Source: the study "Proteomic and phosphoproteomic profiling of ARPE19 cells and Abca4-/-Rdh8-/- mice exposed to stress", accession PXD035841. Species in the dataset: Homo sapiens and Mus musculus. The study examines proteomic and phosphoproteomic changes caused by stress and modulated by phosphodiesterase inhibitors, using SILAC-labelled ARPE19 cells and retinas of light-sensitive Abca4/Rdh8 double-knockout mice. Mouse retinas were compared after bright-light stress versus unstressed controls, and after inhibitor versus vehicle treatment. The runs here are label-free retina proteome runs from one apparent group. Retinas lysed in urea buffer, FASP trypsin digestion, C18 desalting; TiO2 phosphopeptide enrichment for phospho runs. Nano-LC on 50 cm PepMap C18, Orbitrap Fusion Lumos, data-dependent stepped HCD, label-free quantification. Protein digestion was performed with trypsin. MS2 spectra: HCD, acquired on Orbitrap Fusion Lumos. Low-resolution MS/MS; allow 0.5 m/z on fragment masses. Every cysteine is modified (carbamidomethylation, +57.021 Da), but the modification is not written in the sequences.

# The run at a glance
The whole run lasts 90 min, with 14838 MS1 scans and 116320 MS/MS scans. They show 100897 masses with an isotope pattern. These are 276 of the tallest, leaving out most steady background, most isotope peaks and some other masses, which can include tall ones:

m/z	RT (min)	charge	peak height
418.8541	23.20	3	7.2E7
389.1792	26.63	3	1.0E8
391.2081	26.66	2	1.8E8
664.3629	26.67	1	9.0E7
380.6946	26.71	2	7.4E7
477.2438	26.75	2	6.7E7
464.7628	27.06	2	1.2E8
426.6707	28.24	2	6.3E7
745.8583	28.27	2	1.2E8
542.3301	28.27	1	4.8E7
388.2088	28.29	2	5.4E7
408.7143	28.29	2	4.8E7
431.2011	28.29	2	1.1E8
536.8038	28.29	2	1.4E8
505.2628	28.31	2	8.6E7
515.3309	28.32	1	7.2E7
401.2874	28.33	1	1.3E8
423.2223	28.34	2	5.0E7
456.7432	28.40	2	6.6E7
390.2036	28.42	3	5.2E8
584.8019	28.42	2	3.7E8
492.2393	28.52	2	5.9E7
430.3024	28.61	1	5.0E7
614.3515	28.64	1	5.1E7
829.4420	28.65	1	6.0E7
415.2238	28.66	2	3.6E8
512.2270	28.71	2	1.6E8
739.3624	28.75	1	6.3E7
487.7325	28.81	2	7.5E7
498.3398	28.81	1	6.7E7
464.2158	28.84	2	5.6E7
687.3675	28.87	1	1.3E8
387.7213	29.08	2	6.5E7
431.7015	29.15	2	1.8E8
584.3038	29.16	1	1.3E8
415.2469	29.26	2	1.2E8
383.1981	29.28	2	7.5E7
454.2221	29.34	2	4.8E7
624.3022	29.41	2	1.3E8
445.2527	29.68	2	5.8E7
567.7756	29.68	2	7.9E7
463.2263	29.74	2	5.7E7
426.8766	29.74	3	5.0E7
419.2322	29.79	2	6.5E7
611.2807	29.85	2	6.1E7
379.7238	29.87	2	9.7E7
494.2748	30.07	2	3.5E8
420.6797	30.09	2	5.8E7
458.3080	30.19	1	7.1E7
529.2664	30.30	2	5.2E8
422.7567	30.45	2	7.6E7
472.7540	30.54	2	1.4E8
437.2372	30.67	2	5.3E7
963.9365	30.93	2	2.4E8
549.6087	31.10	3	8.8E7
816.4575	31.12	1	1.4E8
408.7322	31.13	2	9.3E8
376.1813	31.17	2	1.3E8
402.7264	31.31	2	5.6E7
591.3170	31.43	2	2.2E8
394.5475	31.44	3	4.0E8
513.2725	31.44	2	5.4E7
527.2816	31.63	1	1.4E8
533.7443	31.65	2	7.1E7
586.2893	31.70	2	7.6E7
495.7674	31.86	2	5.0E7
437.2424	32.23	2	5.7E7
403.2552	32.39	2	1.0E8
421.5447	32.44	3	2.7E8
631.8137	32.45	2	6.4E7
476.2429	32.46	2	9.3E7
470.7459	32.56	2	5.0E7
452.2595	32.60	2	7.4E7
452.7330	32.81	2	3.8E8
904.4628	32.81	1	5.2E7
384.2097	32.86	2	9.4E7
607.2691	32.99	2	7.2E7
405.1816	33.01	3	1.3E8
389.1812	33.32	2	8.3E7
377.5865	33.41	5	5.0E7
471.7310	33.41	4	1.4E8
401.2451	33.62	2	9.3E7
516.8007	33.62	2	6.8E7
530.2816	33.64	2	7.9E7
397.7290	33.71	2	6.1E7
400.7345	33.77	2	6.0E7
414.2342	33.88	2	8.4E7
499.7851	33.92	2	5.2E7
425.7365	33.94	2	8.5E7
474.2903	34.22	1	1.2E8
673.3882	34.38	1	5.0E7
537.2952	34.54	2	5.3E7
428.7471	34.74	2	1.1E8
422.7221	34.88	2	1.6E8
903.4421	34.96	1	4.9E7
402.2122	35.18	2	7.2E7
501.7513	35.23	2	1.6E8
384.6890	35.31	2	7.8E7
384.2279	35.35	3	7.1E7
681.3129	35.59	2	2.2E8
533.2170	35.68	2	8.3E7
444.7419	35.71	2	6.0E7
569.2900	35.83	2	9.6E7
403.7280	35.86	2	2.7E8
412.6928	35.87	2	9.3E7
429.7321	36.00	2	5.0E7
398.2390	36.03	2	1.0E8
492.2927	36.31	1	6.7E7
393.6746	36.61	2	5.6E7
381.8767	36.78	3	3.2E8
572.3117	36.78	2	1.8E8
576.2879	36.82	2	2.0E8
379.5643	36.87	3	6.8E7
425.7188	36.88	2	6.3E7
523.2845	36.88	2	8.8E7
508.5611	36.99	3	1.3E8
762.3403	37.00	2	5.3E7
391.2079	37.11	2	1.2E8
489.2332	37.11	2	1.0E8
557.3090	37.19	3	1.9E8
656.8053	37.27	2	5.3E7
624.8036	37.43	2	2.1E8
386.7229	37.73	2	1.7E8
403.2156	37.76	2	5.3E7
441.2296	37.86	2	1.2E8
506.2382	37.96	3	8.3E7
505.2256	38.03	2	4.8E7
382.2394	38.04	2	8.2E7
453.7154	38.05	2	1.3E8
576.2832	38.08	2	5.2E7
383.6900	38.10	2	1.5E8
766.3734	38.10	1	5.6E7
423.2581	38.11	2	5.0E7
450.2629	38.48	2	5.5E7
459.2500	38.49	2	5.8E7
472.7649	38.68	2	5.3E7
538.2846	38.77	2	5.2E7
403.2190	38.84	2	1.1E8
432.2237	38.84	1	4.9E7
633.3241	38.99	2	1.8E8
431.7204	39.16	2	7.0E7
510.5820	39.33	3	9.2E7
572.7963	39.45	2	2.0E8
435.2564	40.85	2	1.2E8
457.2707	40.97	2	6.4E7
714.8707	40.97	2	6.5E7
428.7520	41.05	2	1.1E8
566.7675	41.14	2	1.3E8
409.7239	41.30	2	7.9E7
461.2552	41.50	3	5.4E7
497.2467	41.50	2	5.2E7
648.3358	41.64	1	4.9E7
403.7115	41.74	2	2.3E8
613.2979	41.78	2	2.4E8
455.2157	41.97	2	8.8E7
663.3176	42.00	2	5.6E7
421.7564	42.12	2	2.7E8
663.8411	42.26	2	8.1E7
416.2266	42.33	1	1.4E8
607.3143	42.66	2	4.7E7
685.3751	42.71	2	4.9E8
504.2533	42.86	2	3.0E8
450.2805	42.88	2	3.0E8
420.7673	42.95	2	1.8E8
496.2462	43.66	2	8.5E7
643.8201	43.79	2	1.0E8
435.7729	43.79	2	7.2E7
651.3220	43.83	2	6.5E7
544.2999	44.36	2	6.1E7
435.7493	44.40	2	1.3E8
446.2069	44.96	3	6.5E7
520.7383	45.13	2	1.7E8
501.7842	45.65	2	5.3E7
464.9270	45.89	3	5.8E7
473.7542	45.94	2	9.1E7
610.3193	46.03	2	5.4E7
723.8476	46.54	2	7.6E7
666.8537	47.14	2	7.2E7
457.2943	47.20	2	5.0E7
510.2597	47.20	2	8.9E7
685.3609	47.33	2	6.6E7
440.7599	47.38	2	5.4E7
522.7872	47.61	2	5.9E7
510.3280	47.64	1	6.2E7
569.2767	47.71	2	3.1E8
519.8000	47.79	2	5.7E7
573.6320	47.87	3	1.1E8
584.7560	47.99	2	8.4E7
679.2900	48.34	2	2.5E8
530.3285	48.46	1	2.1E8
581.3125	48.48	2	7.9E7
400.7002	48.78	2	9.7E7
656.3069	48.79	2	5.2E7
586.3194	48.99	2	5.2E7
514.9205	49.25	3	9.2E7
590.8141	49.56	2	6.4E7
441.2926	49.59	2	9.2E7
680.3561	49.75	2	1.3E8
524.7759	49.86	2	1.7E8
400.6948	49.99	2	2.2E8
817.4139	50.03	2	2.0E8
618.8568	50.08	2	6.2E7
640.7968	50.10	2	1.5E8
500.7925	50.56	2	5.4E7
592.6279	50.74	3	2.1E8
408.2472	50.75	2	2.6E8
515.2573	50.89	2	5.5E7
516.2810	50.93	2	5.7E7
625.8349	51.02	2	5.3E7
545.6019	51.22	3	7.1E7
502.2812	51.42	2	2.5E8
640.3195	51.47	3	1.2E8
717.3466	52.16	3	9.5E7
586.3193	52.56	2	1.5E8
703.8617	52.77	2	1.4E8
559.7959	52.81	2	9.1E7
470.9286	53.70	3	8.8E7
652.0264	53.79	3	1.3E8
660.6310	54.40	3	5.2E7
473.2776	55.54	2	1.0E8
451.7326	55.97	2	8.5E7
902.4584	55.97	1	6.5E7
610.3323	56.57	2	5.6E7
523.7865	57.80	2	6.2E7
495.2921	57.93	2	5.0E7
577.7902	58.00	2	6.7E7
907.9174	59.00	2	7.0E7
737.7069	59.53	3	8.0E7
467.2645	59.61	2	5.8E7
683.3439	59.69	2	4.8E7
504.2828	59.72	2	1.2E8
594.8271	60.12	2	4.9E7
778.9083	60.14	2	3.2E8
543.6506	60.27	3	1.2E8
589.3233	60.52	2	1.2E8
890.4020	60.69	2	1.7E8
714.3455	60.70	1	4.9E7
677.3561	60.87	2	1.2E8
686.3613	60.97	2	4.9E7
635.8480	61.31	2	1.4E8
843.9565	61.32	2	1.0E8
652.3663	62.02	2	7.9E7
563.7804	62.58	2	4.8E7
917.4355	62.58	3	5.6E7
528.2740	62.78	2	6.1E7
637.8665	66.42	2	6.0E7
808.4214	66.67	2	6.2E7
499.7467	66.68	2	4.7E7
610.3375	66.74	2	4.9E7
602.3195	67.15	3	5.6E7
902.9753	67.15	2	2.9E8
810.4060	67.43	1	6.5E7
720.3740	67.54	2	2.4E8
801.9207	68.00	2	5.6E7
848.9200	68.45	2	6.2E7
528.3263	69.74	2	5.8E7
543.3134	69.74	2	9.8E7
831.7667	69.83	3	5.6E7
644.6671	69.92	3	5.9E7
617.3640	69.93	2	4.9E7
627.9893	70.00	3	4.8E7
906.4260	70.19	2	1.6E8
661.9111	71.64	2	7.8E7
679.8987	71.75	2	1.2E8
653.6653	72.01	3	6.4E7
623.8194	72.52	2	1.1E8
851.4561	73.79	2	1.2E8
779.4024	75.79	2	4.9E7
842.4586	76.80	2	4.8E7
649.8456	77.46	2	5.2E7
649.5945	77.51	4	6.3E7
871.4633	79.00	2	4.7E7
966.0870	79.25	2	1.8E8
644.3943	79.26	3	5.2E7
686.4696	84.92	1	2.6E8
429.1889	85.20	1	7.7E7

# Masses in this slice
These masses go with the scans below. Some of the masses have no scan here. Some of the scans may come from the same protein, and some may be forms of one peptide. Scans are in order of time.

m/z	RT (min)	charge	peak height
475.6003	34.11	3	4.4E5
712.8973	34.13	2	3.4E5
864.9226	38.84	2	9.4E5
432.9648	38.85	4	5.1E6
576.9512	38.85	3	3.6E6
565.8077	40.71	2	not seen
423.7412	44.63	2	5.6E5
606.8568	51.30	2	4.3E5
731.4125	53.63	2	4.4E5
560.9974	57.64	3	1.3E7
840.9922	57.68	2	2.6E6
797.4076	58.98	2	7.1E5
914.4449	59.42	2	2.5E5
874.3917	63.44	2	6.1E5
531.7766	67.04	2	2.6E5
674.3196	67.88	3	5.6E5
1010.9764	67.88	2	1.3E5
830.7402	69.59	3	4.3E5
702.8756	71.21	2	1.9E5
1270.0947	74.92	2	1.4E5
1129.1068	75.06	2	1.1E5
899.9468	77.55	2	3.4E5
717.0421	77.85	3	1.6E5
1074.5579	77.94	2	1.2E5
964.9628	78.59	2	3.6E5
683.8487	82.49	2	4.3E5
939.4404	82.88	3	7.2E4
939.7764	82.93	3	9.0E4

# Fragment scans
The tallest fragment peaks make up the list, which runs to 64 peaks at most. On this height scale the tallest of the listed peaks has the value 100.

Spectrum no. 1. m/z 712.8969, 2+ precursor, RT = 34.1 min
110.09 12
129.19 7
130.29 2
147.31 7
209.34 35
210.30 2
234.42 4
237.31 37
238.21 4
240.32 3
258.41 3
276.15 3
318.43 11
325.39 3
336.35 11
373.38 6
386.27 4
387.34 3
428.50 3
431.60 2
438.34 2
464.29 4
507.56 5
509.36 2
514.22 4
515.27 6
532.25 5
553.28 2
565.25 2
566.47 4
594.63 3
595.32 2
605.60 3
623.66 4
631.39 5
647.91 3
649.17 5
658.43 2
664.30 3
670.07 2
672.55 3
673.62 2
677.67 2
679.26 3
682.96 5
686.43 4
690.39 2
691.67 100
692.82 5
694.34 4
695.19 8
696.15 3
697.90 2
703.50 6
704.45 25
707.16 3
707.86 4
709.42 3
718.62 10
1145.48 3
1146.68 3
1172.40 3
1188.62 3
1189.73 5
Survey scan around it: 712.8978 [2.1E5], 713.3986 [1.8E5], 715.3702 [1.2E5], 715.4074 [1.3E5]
Interpretation: HVVK[Carbamyl]SISVQQEK
Estimated probability: 0.90
Fragment assignments: 147.31 [y1] | 631.39 [y5] | 718.62 [y6] | 237.31 [b2] | 336.35 [b3] | 507.56 [b4] | 594.63 [b5] | 129.19 [y1-H2O] | 386.27 [y3-H2O] | 318.43 [b3-H2O] | 209.34 [a2] | 566.47 [a5]

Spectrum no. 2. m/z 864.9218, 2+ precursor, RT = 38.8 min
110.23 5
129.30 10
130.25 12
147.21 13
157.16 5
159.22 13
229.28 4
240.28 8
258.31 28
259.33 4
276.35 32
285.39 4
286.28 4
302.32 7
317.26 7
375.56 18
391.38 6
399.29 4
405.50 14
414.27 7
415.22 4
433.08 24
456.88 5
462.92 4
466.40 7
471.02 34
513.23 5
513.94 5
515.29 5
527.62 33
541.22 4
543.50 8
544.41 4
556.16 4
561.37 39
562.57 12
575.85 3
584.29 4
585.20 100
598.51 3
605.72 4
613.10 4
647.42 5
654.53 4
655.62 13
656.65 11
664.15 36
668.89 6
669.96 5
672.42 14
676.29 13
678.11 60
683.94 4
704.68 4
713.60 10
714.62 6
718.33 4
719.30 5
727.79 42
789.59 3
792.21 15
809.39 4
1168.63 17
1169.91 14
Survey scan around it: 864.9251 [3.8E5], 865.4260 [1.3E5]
Interpretation: RKEEEHMIDWVEK
Estimated probability: 0.99
Fragment assignments: 147.21 [y1] | 276.35 [y2] | 561.37 [y4] | 676.29 [y5] | 789.59 [y6] | 285.39 [b2] | 414.27 [b3] | 672.42 [b5] | 809.39 [b6] | 405.50 [b6(2+)] | 471.02 [b7(2+)] | 527.62 [b8(2+)] | 1168.63 [b9] | 678.11 [b10(2+)] | 727.79 [b11(2+)] | 792.21 [b12(2+)] | 130.25 [y1-NH3] | 258.31 [y2-H2O] | 654.53 [b5-H2O] | 515.29 [a4] | 129.30 [a1 or y1-H2O] | 585.20 [b9(2+) or y9-H2O(2+)] | 110.23 [imm. H] | 159.22 [imm. W]

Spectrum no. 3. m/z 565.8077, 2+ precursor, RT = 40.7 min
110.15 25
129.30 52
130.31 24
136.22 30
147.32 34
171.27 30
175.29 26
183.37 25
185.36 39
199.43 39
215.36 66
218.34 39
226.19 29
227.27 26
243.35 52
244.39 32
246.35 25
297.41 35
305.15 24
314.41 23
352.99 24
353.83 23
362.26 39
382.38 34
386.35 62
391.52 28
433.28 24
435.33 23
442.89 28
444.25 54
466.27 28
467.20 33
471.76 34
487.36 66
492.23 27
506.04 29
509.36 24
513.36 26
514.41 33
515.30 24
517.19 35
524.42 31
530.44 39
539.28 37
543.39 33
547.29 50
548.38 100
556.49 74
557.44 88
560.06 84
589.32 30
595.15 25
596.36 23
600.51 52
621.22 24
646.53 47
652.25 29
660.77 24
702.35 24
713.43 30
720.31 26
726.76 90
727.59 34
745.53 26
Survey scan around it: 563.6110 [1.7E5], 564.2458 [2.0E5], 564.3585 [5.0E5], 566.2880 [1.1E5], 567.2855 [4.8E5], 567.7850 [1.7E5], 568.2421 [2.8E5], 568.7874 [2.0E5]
Interpretation: ENSSLLTPAAK
Estimated probability: 0.99
Fragment assignments: 147.32 [y1] | 218.34 [y2] | 386.35 [y4] | 487.36 [y5] | 600.51 [y6] | 713.43 [y7] | 745.53 [b7] | 226.19 [b2-H2O] | 513.36 [b5-H2O]

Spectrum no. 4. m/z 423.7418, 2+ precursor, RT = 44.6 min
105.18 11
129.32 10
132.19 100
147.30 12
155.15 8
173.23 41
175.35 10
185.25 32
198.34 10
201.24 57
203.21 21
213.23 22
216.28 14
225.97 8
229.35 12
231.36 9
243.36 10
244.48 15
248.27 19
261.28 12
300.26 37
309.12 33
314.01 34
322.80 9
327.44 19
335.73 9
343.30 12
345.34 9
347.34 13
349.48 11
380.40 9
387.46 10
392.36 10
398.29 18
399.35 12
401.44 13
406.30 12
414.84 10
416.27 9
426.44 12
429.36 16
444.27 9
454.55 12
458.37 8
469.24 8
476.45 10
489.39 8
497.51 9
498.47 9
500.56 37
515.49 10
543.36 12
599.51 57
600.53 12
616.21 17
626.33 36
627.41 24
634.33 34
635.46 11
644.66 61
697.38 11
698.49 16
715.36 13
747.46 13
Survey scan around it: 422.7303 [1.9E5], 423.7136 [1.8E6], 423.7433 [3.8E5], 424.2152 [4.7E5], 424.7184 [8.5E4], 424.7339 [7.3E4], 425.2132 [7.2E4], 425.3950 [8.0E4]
Interpretation: MATPVVTK
Estimated probability: 0.99
Fragment assignments: 147.30 [y1] | 248.27 [y2] | 347.34 [y3] | 543.36 [y5] | 644.66 [y6] | 203.21 [b2] | 401.44 [b4] | 500.56 [b5] | 599.51 [b6] | 129.32 [y1-H2O] | 231.36 [y2-NH3] | 185.25 [b2-H2O] | 175.35 [a2] | 414.84 [prec-H2O(2+)] | 600.53 [b6 iso1]

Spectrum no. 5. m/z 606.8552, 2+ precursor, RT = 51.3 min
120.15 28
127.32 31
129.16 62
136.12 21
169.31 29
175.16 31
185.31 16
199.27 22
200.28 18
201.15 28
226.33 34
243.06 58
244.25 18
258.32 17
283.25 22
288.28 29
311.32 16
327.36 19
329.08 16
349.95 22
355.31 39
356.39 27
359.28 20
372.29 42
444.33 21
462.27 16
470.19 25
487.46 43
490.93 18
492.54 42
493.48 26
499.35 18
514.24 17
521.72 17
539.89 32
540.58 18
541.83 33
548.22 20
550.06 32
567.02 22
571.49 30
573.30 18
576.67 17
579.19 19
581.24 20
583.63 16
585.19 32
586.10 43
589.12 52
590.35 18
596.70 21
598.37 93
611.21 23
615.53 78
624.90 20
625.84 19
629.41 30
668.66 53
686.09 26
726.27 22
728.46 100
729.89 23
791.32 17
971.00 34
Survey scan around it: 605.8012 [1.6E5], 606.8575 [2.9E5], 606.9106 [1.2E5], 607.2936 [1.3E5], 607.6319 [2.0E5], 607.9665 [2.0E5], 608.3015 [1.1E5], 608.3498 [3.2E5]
Interpretation: AK[Carbamyl]EILQQALR
Estimated probability: 0.90
Fragment assignments: 175.16 [y1] | 288.28 [y2] | 359.28 [y3] | 487.46 [y4] | 615.53 [y5] | 728.46 [y6] | 571.49 [y9(2+)] | 243.06 [b2] | 372.29 [b3] | 355.31 [b3-NH3]

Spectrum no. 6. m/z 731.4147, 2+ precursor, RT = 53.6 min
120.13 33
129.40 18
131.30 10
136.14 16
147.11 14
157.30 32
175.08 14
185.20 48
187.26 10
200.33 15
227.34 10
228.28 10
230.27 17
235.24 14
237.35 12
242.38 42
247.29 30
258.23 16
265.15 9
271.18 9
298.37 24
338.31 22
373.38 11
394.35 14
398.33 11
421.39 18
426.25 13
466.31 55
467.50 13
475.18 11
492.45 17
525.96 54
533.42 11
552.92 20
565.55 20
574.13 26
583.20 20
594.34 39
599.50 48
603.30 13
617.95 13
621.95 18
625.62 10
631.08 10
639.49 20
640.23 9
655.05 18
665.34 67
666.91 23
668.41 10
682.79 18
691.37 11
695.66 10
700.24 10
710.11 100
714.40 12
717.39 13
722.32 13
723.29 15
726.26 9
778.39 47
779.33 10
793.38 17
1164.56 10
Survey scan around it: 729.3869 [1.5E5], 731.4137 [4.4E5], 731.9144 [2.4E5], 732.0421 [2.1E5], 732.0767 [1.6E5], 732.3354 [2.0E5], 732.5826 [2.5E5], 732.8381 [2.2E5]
Interpretation: ALLQSK[Carbamyl]LAQGAYR
Estimated probability: 0.90
Fragment assignments: 175.08 [y1] | 338.31 [y2] | 466.31 [y4] | 594.34 [y5] | 665.34 [y6] | 778.39 [y7] | 1164.56 [y10] | 639.49 [y11(2+)] | 185.20 [b2] | 298.37 [b3] | 426.25 [b4] | 398.33 [a4] | 157.30 [a2 or y1-H2O] | 136.14 [imm. Y] | 467.50 [y4 iso1] | 779.33 [y7 iso1]

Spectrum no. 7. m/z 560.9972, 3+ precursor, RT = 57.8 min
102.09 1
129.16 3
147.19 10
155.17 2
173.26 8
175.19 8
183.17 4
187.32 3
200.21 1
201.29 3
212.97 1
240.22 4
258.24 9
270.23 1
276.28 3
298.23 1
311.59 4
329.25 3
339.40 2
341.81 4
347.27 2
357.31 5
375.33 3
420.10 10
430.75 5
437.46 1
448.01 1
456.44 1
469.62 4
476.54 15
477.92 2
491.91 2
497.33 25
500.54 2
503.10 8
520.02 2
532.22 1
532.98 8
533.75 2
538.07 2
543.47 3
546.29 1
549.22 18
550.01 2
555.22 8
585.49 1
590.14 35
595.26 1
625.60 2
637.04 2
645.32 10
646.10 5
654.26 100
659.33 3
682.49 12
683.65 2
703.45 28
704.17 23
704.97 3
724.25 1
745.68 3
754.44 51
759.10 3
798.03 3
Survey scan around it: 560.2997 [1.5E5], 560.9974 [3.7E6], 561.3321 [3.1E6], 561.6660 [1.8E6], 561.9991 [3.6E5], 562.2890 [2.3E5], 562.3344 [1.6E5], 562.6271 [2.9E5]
Interpretation: SSTVQNLLRPPIISR
Estimated probability: 0.99
Fragment assignments: 682.49 [y6] | 341.81 [y6(2+)] | 420.10 [y7(2+)] | 476.54 [y8(2+)] | 532.98 [y9(2+)] | 590.14 [y10(2+)] | 703.45 [y12(2+)] | 276.28 [b3] | 549.22 [b10(2+)] | 258.24 [b3-H2O] | 147.19 [a2] | 175.19 [y1 or b2] | 503.10 [y13(3+) or b5] | 654.26 [y11(2+) or b12(2+)] | 555.22 [prec-H2O(3+)] | 683.65 [y6 iso1]

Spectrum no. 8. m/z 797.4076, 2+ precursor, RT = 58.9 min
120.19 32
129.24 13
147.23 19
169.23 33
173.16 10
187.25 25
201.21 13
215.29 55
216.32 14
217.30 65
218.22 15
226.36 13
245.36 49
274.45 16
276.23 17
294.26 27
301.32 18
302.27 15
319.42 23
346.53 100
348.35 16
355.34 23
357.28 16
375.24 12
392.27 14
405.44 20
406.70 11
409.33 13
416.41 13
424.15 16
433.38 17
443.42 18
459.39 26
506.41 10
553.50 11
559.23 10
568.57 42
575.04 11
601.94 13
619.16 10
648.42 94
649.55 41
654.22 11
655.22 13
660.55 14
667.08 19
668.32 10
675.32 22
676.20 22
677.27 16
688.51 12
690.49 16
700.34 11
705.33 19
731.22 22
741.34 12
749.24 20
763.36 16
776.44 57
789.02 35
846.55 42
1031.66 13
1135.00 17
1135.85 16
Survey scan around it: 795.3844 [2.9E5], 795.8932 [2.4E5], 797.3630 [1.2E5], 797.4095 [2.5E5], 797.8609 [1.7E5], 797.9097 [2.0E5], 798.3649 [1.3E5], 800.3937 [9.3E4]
Interpretation: LMFK[Carbamyl]NAPTPQEFK
Estimated probability: 0.90
Fragment assignments: 147.23 [y1] | 294.26 [y2] | 648.42 [y5] | 846.55 [y7] | 459.39 [y8(2+)] | 1031.66 [y9] | 601.94 [y10(2+)] | 245.36 [b2] | 392.27 [b3] | 129.24 [y1-H2O] | 276.23 [y2-H2O] | 217.30 [a2] | 120.19 [imm. F] | 649.55 [y5 iso1]

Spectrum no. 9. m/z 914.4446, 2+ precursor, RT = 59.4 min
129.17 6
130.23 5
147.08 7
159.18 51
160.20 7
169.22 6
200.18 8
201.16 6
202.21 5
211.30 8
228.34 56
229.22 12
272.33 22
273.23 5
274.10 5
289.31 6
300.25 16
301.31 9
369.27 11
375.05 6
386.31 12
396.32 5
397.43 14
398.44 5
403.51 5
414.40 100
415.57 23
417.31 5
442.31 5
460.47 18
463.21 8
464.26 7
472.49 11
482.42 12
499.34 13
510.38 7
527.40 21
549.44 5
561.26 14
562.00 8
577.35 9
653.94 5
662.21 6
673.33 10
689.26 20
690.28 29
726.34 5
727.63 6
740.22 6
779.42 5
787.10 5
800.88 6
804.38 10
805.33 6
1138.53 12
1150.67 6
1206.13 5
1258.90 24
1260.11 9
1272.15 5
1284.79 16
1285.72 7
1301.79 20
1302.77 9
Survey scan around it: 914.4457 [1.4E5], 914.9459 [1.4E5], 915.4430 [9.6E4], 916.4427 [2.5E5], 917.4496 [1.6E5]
Interpretation: LNWIYYK[Carbamyl]DQTGNNR
Estimated probability: 0.90
Fragment assignments: 289.31 [y2] | 460.47 [y4] | 561.26 [y5] | 689.26 [y6] | 804.38 [y7] | 1138.53 [y9] | 1301.79 [y10] | 800.88 [y12(2+)] | 228.34 [b2] | 414.40 [b3] | 527.40 [b4] | 690.28 [b5] | 272.33 [y2-NH3] | 442.31 [y4-H2O] | 211.30 [b2-NH3] | 396.32 [b3-H2O] | 397.43 [b3-NH3] | 510.38 [b4-NH3] | 673.33 [b5-NH3] | 200.18 [a2] | 386.31 [a3] | 499.34 [a4] | 159.18 [imm. W] | 415.57 [b3 iso1] | 805.33 [y7 iso1] | 1302.77 [y10 iso1]

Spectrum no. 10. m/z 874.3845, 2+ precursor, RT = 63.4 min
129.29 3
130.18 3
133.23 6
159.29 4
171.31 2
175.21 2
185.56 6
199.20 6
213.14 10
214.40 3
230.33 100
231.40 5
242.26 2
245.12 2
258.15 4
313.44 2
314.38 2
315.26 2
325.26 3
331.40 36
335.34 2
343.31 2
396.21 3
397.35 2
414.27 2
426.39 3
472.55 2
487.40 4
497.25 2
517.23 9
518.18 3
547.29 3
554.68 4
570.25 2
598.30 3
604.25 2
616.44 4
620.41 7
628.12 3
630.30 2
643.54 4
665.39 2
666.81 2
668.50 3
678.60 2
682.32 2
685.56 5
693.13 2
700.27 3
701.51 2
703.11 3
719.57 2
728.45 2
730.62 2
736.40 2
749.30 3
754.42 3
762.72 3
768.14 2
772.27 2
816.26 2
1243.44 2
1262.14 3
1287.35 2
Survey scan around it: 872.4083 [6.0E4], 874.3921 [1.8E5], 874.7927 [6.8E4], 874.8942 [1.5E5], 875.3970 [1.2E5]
Interpretation: SVGAEDGSSWEGVGVTPN
Estimated probability: 0.90
Fragment assignments: 133.23 [y1] | 230.33 [y2] | 331.40 [y3] | 487.40 [y5] | 643.54 [y7] | 616.44 [b7] | 213.14 [y2-NH3] | 314.38 [y3-NH3] | 426.39 [b5-H2O] | 685.56 [b8-H2O]

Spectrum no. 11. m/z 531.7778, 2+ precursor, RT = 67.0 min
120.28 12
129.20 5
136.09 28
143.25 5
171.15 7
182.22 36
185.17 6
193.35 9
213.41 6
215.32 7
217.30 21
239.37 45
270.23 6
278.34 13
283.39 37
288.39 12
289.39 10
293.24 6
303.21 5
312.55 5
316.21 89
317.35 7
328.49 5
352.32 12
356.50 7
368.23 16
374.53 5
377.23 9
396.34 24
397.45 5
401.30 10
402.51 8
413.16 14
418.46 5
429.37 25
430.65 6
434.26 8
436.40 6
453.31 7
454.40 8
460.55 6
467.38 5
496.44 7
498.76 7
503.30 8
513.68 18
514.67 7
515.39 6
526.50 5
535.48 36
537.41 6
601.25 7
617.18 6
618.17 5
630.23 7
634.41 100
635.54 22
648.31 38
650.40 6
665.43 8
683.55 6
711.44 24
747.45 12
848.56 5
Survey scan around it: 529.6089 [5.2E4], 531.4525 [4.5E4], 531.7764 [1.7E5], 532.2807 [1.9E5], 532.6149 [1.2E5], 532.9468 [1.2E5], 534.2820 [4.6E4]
Interpretation: TDVLPGQLGY
Estimated probability: 0.99
Fragment assignments: 182.22 [y1] | 239.37 [y2] | 352.32 [y3] | 537.41 [y5] | 634.41 [y6] | 747.45 [y7] | 217.30 [b2] | 316.21 [b3] | 429.37 [b4] | 526.50 [b5] | 711.44 [b7] | 288.39 [a3] | 401.30 [a4] | 136.09 [imm. Y] | 635.54 [y6 iso1]

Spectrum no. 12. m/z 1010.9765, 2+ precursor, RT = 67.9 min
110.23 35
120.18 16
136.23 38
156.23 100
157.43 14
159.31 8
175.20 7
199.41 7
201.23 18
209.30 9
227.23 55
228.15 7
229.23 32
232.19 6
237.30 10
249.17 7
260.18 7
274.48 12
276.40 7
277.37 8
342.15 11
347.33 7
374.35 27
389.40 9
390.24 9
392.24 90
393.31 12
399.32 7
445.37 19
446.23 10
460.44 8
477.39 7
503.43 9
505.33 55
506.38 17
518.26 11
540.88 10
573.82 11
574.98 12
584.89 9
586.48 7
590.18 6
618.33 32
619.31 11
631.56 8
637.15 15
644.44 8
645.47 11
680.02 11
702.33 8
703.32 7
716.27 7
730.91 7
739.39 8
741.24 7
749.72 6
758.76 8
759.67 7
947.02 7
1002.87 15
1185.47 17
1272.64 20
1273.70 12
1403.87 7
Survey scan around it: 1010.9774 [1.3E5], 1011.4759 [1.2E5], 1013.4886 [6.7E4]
Interpretation: DLYILMSHTSGSAAEAFAH
Estimated probability: 0.99
Fragment assignments: 156.23 [y1] | 227.23 [y2] | 445.37 [y4] | 645.47 [y6] | 716.27 [y7] | 1185.47 [y12] | 1272.64 [y13] | 637.15 [y13(2+)] | 1403.87 [y14] | 702.33 [y14(2+)] | 229.23 [b2] | 392.24 [b3] | 505.33 [b4] | 618.33 [b5] | 209.30 [y2-H2O] | 201.23 [a2] | 477.39 [a4] | 374.35 [y3 or b3-H2O] | 1002.87 [prec-NH3(2+)] | 110.23 [imm. H] | 120.18 [imm. F] | 136.23 [imm. Y] | 393.31 [b3 iso1] | 506.38 [b4 iso1] | 619.31 [b5 iso1] | 1273.70 [y13 iso1]

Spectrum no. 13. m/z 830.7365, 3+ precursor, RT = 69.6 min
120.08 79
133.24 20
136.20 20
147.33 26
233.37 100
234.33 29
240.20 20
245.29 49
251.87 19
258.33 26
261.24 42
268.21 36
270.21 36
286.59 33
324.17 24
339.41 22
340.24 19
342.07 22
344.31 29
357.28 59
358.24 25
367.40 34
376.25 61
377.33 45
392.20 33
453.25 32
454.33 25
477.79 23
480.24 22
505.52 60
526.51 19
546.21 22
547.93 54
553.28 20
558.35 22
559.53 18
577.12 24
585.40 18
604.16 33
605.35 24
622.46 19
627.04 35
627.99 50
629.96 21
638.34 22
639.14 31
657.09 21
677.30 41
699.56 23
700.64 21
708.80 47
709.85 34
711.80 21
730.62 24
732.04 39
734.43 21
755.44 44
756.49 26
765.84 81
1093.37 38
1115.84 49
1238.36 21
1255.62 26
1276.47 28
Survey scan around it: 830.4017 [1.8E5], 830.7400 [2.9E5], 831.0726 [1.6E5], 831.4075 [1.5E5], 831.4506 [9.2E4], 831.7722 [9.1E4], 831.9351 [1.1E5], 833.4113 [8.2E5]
Interpretation: LFDEVQEVIYCPAAVHNDLEK as its M+1 isotope
Estimated probability: 0.35
Runners-up: LFDEVQ[Deamidated]EVIYCPAAVHNDLEK (confidence 0.35); LFDEVQEVIYCPAAVHN[Deamidated]DLEK (confidence 0.05)
Fragment assignments (first sequence): 147.33 [y1] | 755.44 [y6] | 708.80 [y12(2+)] | 765.84 [y13(2+)] | 261.24 [b2] | 376.25 [b3] | 604.16 [b5] | 233.37 [a2] | 120.08 [imm. F] | 136.20 [imm. Y] | 756.49 [y6 iso1]

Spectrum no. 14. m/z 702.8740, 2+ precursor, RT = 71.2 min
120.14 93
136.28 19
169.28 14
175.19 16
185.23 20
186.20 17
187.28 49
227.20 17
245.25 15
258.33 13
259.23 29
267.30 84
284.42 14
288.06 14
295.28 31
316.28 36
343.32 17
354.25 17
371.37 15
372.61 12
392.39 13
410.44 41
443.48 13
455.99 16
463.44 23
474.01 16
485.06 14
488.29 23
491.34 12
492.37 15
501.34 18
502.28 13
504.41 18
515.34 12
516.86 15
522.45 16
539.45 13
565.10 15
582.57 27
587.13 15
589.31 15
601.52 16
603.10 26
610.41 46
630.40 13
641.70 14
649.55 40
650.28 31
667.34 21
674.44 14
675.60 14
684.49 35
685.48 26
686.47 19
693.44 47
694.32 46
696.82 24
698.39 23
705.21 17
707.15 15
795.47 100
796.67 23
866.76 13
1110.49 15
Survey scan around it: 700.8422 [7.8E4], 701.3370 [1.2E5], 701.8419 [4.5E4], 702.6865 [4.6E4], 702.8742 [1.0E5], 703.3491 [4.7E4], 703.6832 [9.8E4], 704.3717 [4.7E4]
Interpretation: FFDEAPPILLDK
Estimated probability: 0.99
Fragment assignments: 488.29 [y4] | 601.52 [y5] | 698.39 [y6] | 795.47 [y7] | 866.76 [y8] | 1110.49 [y10] | 295.28 [b2] | 410.44 [b3] | 539.45 [b4] | 610.41 [b5] | 245.25 [y2-NH3] | 267.30 [a2] | 693.44 [prec-H2O(2+)] | 796.67 [y7 iso1]

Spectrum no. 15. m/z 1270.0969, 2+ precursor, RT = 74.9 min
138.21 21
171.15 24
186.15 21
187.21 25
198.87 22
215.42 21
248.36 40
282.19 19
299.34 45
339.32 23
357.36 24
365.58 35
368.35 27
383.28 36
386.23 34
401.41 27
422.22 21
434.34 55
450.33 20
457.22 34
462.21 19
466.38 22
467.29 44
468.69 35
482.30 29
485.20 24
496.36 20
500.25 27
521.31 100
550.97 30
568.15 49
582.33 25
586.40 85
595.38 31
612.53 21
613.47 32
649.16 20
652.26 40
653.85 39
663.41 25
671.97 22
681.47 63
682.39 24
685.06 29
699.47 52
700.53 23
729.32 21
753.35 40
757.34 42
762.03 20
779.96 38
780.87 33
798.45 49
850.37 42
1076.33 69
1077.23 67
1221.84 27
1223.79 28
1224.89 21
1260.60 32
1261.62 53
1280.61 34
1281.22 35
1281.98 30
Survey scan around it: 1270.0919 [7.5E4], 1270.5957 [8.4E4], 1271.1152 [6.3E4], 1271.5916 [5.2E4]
Interpretation: LGQSVTLVCDADGFPEPTMSWTK
Estimated probability: 0.99
Fragment assignments: 248.36 [y2] | 434.34 [y3] | 521.31 [y4] | 652.26 [y5] | 753.35 [y6] | 850.37 [y7] | 1076.33 [y9] | 1223.79 [y10] | 1280.61 [y11] | 171.15 [b2] | 299.34 [b3] | 386.23 [b4] | 485.20 [b5] | 586.40 [b6] | 699.47 [b7] | 798.45 [b8] | 282.19 [b3-NH3] | 368.35 [b4-H2O] | 467.29 [b5-H2O] | 681.47 [b7-H2O] | 700.53 [b7 iso1] | 1224.89 [y10 iso1]

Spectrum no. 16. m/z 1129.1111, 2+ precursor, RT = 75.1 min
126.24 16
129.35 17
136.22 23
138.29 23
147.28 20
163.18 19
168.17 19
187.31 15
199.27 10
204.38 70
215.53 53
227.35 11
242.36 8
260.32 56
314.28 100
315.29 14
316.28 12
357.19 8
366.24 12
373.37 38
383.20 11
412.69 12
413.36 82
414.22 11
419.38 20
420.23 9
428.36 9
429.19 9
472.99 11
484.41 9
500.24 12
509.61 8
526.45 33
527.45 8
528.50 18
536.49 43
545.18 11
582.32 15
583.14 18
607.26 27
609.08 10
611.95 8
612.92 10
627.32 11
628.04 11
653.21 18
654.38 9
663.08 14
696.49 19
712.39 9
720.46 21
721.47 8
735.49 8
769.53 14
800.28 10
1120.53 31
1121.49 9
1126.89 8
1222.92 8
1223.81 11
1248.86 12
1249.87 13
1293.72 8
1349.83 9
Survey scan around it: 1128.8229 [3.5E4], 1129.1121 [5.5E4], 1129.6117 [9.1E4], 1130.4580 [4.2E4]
Interpretation: DVVVLTSGHTGGVAEDIAYILK
Estimated probability: 0.99
Fragment assignments: 147.28 [y1] | 260.32 [y2] | 373.37 [y3] | 536.49 [y4] | 720.46 [y6] | 1248.86 [y12] | 1349.83 [y13] | 314.28 [b3] | 413.36 [b4] | 526.45 [b5] | 611.95 [b13(2+)] | 1293.72 [b14] | 769.53 [b16(2+)] | 242.36 [y2-H2O] | 696.49 [b7-H2O] | 187.31 [a2] | 1120.53 [prec-H2O(2+)] | 136.22 [imm. Y] | 414.22 [b4 iso1] | 527.45 [b5 iso1] | 721.47 [y6 iso1]

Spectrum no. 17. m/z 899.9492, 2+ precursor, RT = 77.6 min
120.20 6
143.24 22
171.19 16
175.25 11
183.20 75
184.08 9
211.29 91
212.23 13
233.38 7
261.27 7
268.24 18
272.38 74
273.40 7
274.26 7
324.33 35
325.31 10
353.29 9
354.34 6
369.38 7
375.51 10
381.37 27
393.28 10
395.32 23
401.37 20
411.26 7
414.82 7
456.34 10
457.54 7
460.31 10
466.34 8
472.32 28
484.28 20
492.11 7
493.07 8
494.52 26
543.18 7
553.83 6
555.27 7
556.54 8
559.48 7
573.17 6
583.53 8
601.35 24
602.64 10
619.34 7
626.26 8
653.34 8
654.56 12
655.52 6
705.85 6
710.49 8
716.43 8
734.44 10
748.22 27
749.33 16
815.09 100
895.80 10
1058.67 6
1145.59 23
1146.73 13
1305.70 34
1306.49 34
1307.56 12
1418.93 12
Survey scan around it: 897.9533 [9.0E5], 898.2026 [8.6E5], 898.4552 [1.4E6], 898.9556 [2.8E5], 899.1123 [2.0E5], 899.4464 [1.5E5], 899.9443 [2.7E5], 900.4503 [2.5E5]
Interpretation: AVPLLCSYFFEAEPR
Estimated probability: 0.99
Fragment assignments: 175.25 [y1] | 272.38 [y2] | 401.37 [y3] | 472.32 [y4] | 601.35 [y5] | 1058.67 [y8] | 1145.59 [y9] | 1305.70 [y10] | 653.34 [y10(2+)] | 1418.93 [y11] | 815.09 [y13(2+)] | 171.19 [b2] | 268.24 [b3] | 381.37 [b4] | 494.52 [b5] | 654.56 [b6] | 143.24 [a2] | 353.29 [a4] | 120.20 [imm. F] | 655.52 [b6 iso1] | 1146.73 [y9 iso1]

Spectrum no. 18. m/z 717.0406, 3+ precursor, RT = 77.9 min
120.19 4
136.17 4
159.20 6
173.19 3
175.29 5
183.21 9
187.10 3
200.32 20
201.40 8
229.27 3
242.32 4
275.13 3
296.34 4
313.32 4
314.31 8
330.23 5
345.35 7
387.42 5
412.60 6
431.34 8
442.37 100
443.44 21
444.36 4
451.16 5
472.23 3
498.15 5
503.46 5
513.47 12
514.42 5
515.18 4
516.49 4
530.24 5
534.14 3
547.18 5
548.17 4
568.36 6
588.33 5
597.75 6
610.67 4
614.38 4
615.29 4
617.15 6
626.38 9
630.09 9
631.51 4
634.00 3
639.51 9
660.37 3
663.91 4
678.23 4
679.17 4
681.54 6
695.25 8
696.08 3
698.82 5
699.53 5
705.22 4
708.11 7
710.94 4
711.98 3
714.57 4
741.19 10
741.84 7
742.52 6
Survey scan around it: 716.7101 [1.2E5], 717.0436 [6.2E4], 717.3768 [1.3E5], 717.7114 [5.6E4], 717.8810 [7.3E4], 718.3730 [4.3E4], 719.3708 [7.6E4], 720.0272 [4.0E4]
Interpretation: AQLSDYSDIVTTLDLAPPTK as its M+1 isotope
Estimated probability: 0.55
Fragment assignments: 345.35 [y3] | 442.37 [y4] | 513.47 [y5] | 626.38 [y6] | 200.32 [b2] | 313.32 [b3] | 183.21 [b2-NH3] | 136.17 [imm. Y] | 443.44 [y4 iso1] | 514.42 [y5 iso1]

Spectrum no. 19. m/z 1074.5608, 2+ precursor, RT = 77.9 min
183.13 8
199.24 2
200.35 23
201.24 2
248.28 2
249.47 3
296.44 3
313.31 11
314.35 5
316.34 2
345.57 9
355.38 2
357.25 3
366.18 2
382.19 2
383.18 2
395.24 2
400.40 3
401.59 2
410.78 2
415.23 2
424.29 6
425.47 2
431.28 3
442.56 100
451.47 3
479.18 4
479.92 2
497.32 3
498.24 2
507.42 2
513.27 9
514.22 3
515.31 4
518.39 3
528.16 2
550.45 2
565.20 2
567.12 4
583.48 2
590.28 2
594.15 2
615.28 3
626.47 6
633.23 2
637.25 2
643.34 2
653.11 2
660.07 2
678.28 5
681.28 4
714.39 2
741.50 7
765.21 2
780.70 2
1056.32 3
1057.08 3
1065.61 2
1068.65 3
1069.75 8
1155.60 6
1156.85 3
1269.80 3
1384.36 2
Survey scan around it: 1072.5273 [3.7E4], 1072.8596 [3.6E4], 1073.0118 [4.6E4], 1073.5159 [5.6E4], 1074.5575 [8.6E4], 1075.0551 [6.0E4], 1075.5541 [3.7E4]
Interpretation: AQLSDYSDIVTTLDLAPPTK
Estimated probability: 0.99
Fragment assignments: 248.28 [y2] | 345.57 [y3] | 442.56 [y4] | 513.27 [y5] | 626.47 [y6] | 741.50 [y7] | 200.35 [b2] | 313.31 [b3] | 400.40 [b4] | 515.31 [b5] | 678.28 [b6] | 424.29 [y4-H2O] | 183.13 [b2-NH3] | 296.44 [b3-NH3] | 383.18 [b4-NH3] | 497.32 [b5-H2O] | 514.22 [y5 iso1]

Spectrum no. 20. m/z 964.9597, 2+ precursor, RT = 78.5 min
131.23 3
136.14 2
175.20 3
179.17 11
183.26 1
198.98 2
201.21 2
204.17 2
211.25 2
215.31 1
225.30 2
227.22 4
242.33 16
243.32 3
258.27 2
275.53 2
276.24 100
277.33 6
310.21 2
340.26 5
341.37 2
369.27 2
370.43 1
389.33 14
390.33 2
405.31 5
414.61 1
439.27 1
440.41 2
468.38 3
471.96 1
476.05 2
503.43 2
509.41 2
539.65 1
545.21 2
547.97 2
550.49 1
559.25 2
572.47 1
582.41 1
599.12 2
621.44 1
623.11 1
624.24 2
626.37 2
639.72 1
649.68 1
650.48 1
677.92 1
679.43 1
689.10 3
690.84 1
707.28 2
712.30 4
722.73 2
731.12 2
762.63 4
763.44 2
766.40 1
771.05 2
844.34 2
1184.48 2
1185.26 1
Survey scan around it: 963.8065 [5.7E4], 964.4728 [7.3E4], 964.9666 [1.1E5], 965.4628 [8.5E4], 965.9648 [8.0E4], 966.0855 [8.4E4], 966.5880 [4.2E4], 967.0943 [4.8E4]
Interpretation: SLGPLGGGGQTWEGSGVLPC
Estimated probability: 0.99
Fragment assignments: 179.17 [y1] | 276.24 [y2] | 389.33 [y3] | 468.38 [b5] | 390.33 [y3 iso1]

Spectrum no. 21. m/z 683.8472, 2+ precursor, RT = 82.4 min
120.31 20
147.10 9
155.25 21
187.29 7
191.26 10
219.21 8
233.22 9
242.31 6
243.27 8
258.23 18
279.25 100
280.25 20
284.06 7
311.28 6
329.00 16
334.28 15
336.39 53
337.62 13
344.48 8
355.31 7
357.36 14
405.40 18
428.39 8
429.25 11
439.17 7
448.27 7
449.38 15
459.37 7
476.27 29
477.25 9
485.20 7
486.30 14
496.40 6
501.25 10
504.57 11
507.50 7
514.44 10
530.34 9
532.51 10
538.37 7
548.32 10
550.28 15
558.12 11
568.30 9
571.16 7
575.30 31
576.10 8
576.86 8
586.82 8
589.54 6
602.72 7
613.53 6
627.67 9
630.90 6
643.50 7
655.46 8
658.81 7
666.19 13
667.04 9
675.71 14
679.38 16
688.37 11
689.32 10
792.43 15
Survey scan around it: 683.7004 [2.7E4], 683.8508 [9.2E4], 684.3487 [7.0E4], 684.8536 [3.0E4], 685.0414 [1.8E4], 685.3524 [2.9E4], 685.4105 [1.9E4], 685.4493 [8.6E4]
Interpretation: FADAAVLETLGPY
Estimated probability: 0.99
Fragment assignments: 279.25 [y2] | 336.39 [y3] | 449.38 [y4] | 550.28 [y5] | 679.38 [y6] | 792.43 [y7] | 219.21 [b2] | 334.28 [b3] | 405.40 [b4] | 476.27 [b5] | 575.30 [b6] | 688.37 [b7] | 191.26 [a2] | 448.27 [a5] | 477.25 [b5 iso1] | 576.10 [b6 iso1]

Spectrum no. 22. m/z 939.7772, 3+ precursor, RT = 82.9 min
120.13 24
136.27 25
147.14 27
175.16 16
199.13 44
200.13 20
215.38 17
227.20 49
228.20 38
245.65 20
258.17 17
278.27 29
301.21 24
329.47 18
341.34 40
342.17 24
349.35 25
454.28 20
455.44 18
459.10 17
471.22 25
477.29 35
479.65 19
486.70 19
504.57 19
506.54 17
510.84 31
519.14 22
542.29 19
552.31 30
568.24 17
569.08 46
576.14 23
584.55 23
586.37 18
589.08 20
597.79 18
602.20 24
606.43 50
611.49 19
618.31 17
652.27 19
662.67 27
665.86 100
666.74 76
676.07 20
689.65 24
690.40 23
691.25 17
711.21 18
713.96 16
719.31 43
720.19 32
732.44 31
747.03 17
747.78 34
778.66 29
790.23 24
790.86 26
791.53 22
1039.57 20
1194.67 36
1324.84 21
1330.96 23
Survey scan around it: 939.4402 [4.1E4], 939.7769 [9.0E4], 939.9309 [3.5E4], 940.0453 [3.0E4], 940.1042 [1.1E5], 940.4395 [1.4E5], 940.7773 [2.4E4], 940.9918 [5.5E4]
Interpretation: ILLDNYCFPENLMGM[Oxidation]QAAIEQAMK as its M+1 isotope
Estimated probability: 0.60
Runners-up: ILLDNYCFPENLM[Oxidation]GMQAAIEQAMK as its M+1 isotope (confidence 0.25); ILLDNYCFPENLMGM[Oxidation]Q[Deamidated]AAIEQAMK (confidence 0.10)
Fragment assignments (first sequence): 147.14 [y1] | 278.27 [y2] | 349.35 [y3] | 175.16 [y3(2+)] | 477.29 [y4] | 606.43 [y5] | 790.23 [y7] | 1324.84 [y12] | 662.67 [y12(2+)] | 227.20 [b2] | 732.44 [b6] | 1039.57 [b8] | 747.03 [b12(2+)] | 552.31 [b5-NH3] | 199.13 [a2] | 719.31 [y6 or y13(2+)] | 120.13 [imm. F] | 136.27 [imm. Y]

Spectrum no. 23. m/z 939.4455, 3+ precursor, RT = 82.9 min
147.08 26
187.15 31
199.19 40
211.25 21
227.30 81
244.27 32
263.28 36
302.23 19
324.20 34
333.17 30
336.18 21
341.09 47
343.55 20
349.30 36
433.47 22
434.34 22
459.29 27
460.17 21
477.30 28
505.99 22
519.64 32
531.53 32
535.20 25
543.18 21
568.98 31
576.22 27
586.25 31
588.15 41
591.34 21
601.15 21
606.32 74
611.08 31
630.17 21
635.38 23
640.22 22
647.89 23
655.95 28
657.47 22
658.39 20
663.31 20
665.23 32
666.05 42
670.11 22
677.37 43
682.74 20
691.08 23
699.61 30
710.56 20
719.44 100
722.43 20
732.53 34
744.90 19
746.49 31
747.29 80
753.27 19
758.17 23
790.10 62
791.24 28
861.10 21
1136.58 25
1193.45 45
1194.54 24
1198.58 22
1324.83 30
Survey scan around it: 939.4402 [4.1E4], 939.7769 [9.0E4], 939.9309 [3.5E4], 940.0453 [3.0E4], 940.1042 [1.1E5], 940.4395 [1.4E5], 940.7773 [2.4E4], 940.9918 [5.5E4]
Interpretation: ILLDNYCFPENLMGM[Oxidation]QAAIEQAMK
Estimated probability: 0.98
Fragment assignments: 147.08 [y1] | 349.30 [y3] | 477.30 [y4] | 606.32 [y5] | 719.44 [y6] | 1193.45 [y11] | 1324.83 [y12] | 663.31 [y12(2+)] | 227.30 [b2] | 732.53 [b6] | 747.29 [b12(2+)] | 459.29 [y4-H2O] | 710.56 [y13-H2O(2+)] | 199.19 [a2] | 568.98 [y10(2+) or b9(2+)] | 1136.58 [y10 or b9] | 1194.54 [y11 iso1]

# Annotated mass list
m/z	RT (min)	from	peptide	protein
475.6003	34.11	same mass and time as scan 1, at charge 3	HVVK[Carbamyl]SISVQQEK	Atp5pb
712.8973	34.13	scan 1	HVVK[Carbamyl]SISVQQEK	Atp5pb
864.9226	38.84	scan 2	RKEEEHMIDWVEK	Atp5pb
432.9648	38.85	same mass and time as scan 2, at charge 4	RKEEEHMIDWVEK	Atp5pb
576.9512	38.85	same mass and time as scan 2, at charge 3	RKEEEHMIDWVEK	Atp5pb
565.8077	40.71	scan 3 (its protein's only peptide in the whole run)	ENSSLLTPAAK	Taf11 (rests on one peptide)
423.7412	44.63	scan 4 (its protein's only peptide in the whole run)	MATPVVTK	Katnb1 (rests on one peptide)
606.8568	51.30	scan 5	AK[Carbamyl]EILQQALR	Rbp3
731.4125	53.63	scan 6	ALLQSK[Carbamyl]LAQGAYR	Rbp3
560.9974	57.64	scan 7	SSTVQNLLRPPIISR	Rs1
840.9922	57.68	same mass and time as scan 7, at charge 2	SSTVQNLLRPPIISR	Rs1
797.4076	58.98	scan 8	LMFK[Carbamyl]NAPTPQEFK	Ncam1
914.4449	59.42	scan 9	LNWIYYK[Carbamyl]DQTGNNR	Rs1
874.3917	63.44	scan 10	SVGAEDGSSWEGVGVTPN	Rbp3
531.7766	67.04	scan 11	TDVLPGQLGY	Rbp3
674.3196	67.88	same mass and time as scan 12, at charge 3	DLYILMSHTSGSAAEAFAH	Rbp3
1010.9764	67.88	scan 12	DLYILMSHTSGSAAEAFAH	Rbp3
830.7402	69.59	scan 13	LFDEVQEVIYCPAAVHNDLEK as its M+1 isotope (only a guess)	Scrn3, if the peptide is right
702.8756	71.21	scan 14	FFDEAPPILLDK	Rbp3
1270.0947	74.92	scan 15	LGQSVTLVCDADGFPEPTMSWTK	Ncam1
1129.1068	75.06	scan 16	DVVVLTSGHTGGVAEDIAYILK	Rbp3
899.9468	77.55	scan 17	AVPLLCSYFFEAEPR	Rbp3
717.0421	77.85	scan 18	AQLSDYSDIVTTLDLAPPTK as its M+1 isotope (uncertain)	Rad21, if the peptide is right
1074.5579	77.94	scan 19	AQLSDYSDIVTTLDLAPPTK	Rad21
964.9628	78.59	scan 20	SLGPLGGGGQTWEGSGVLPC	Rbp3
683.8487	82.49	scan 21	FADAAVLETLGPY	Rbp3
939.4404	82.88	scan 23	ILLDNYCFPENLMGM[Oxidation]QAAIEQAMK	Rbp3
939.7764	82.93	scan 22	ILLDNYCFPENLMGM[Oxidation]QAAIEQAMK as its M+1 isotope (modification uncertain)	Rbp3

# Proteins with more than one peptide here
- Scans 1 and 2: 2 peptides of ATP synthase peripheral stalk subunit b, mitochondrial (Atp5pb, Q9CQQ7). These scans cover residues 209-233 of its 256 residues.
- Scans 5, 6, 10, 11, 12, 14, 16, 17, 20, 21, 22 and 23: 11 peptides of Retinol-binding protein 3 (Rbp3, P49194). These scans cover residues 34-57, 226-247, 285-304, 445-457, 660-672, 734-743, 790-804, 837-855, 1097-1108, 1195-1212 and 1224-1233 of its 1234 residues.
- Scans 7 and 9: 2 peptides of Retinoschisin (Rs1, Q9Z1L4). These scans cover residues 161-174 and 183-197 of its 224 residues.
- Scans 8 and 15: 2 peptides of Neural cell adhesion molecule 1 (Ncam1, P13595). These scans cover residues 118-130 and 227-249 of its 1115 residues.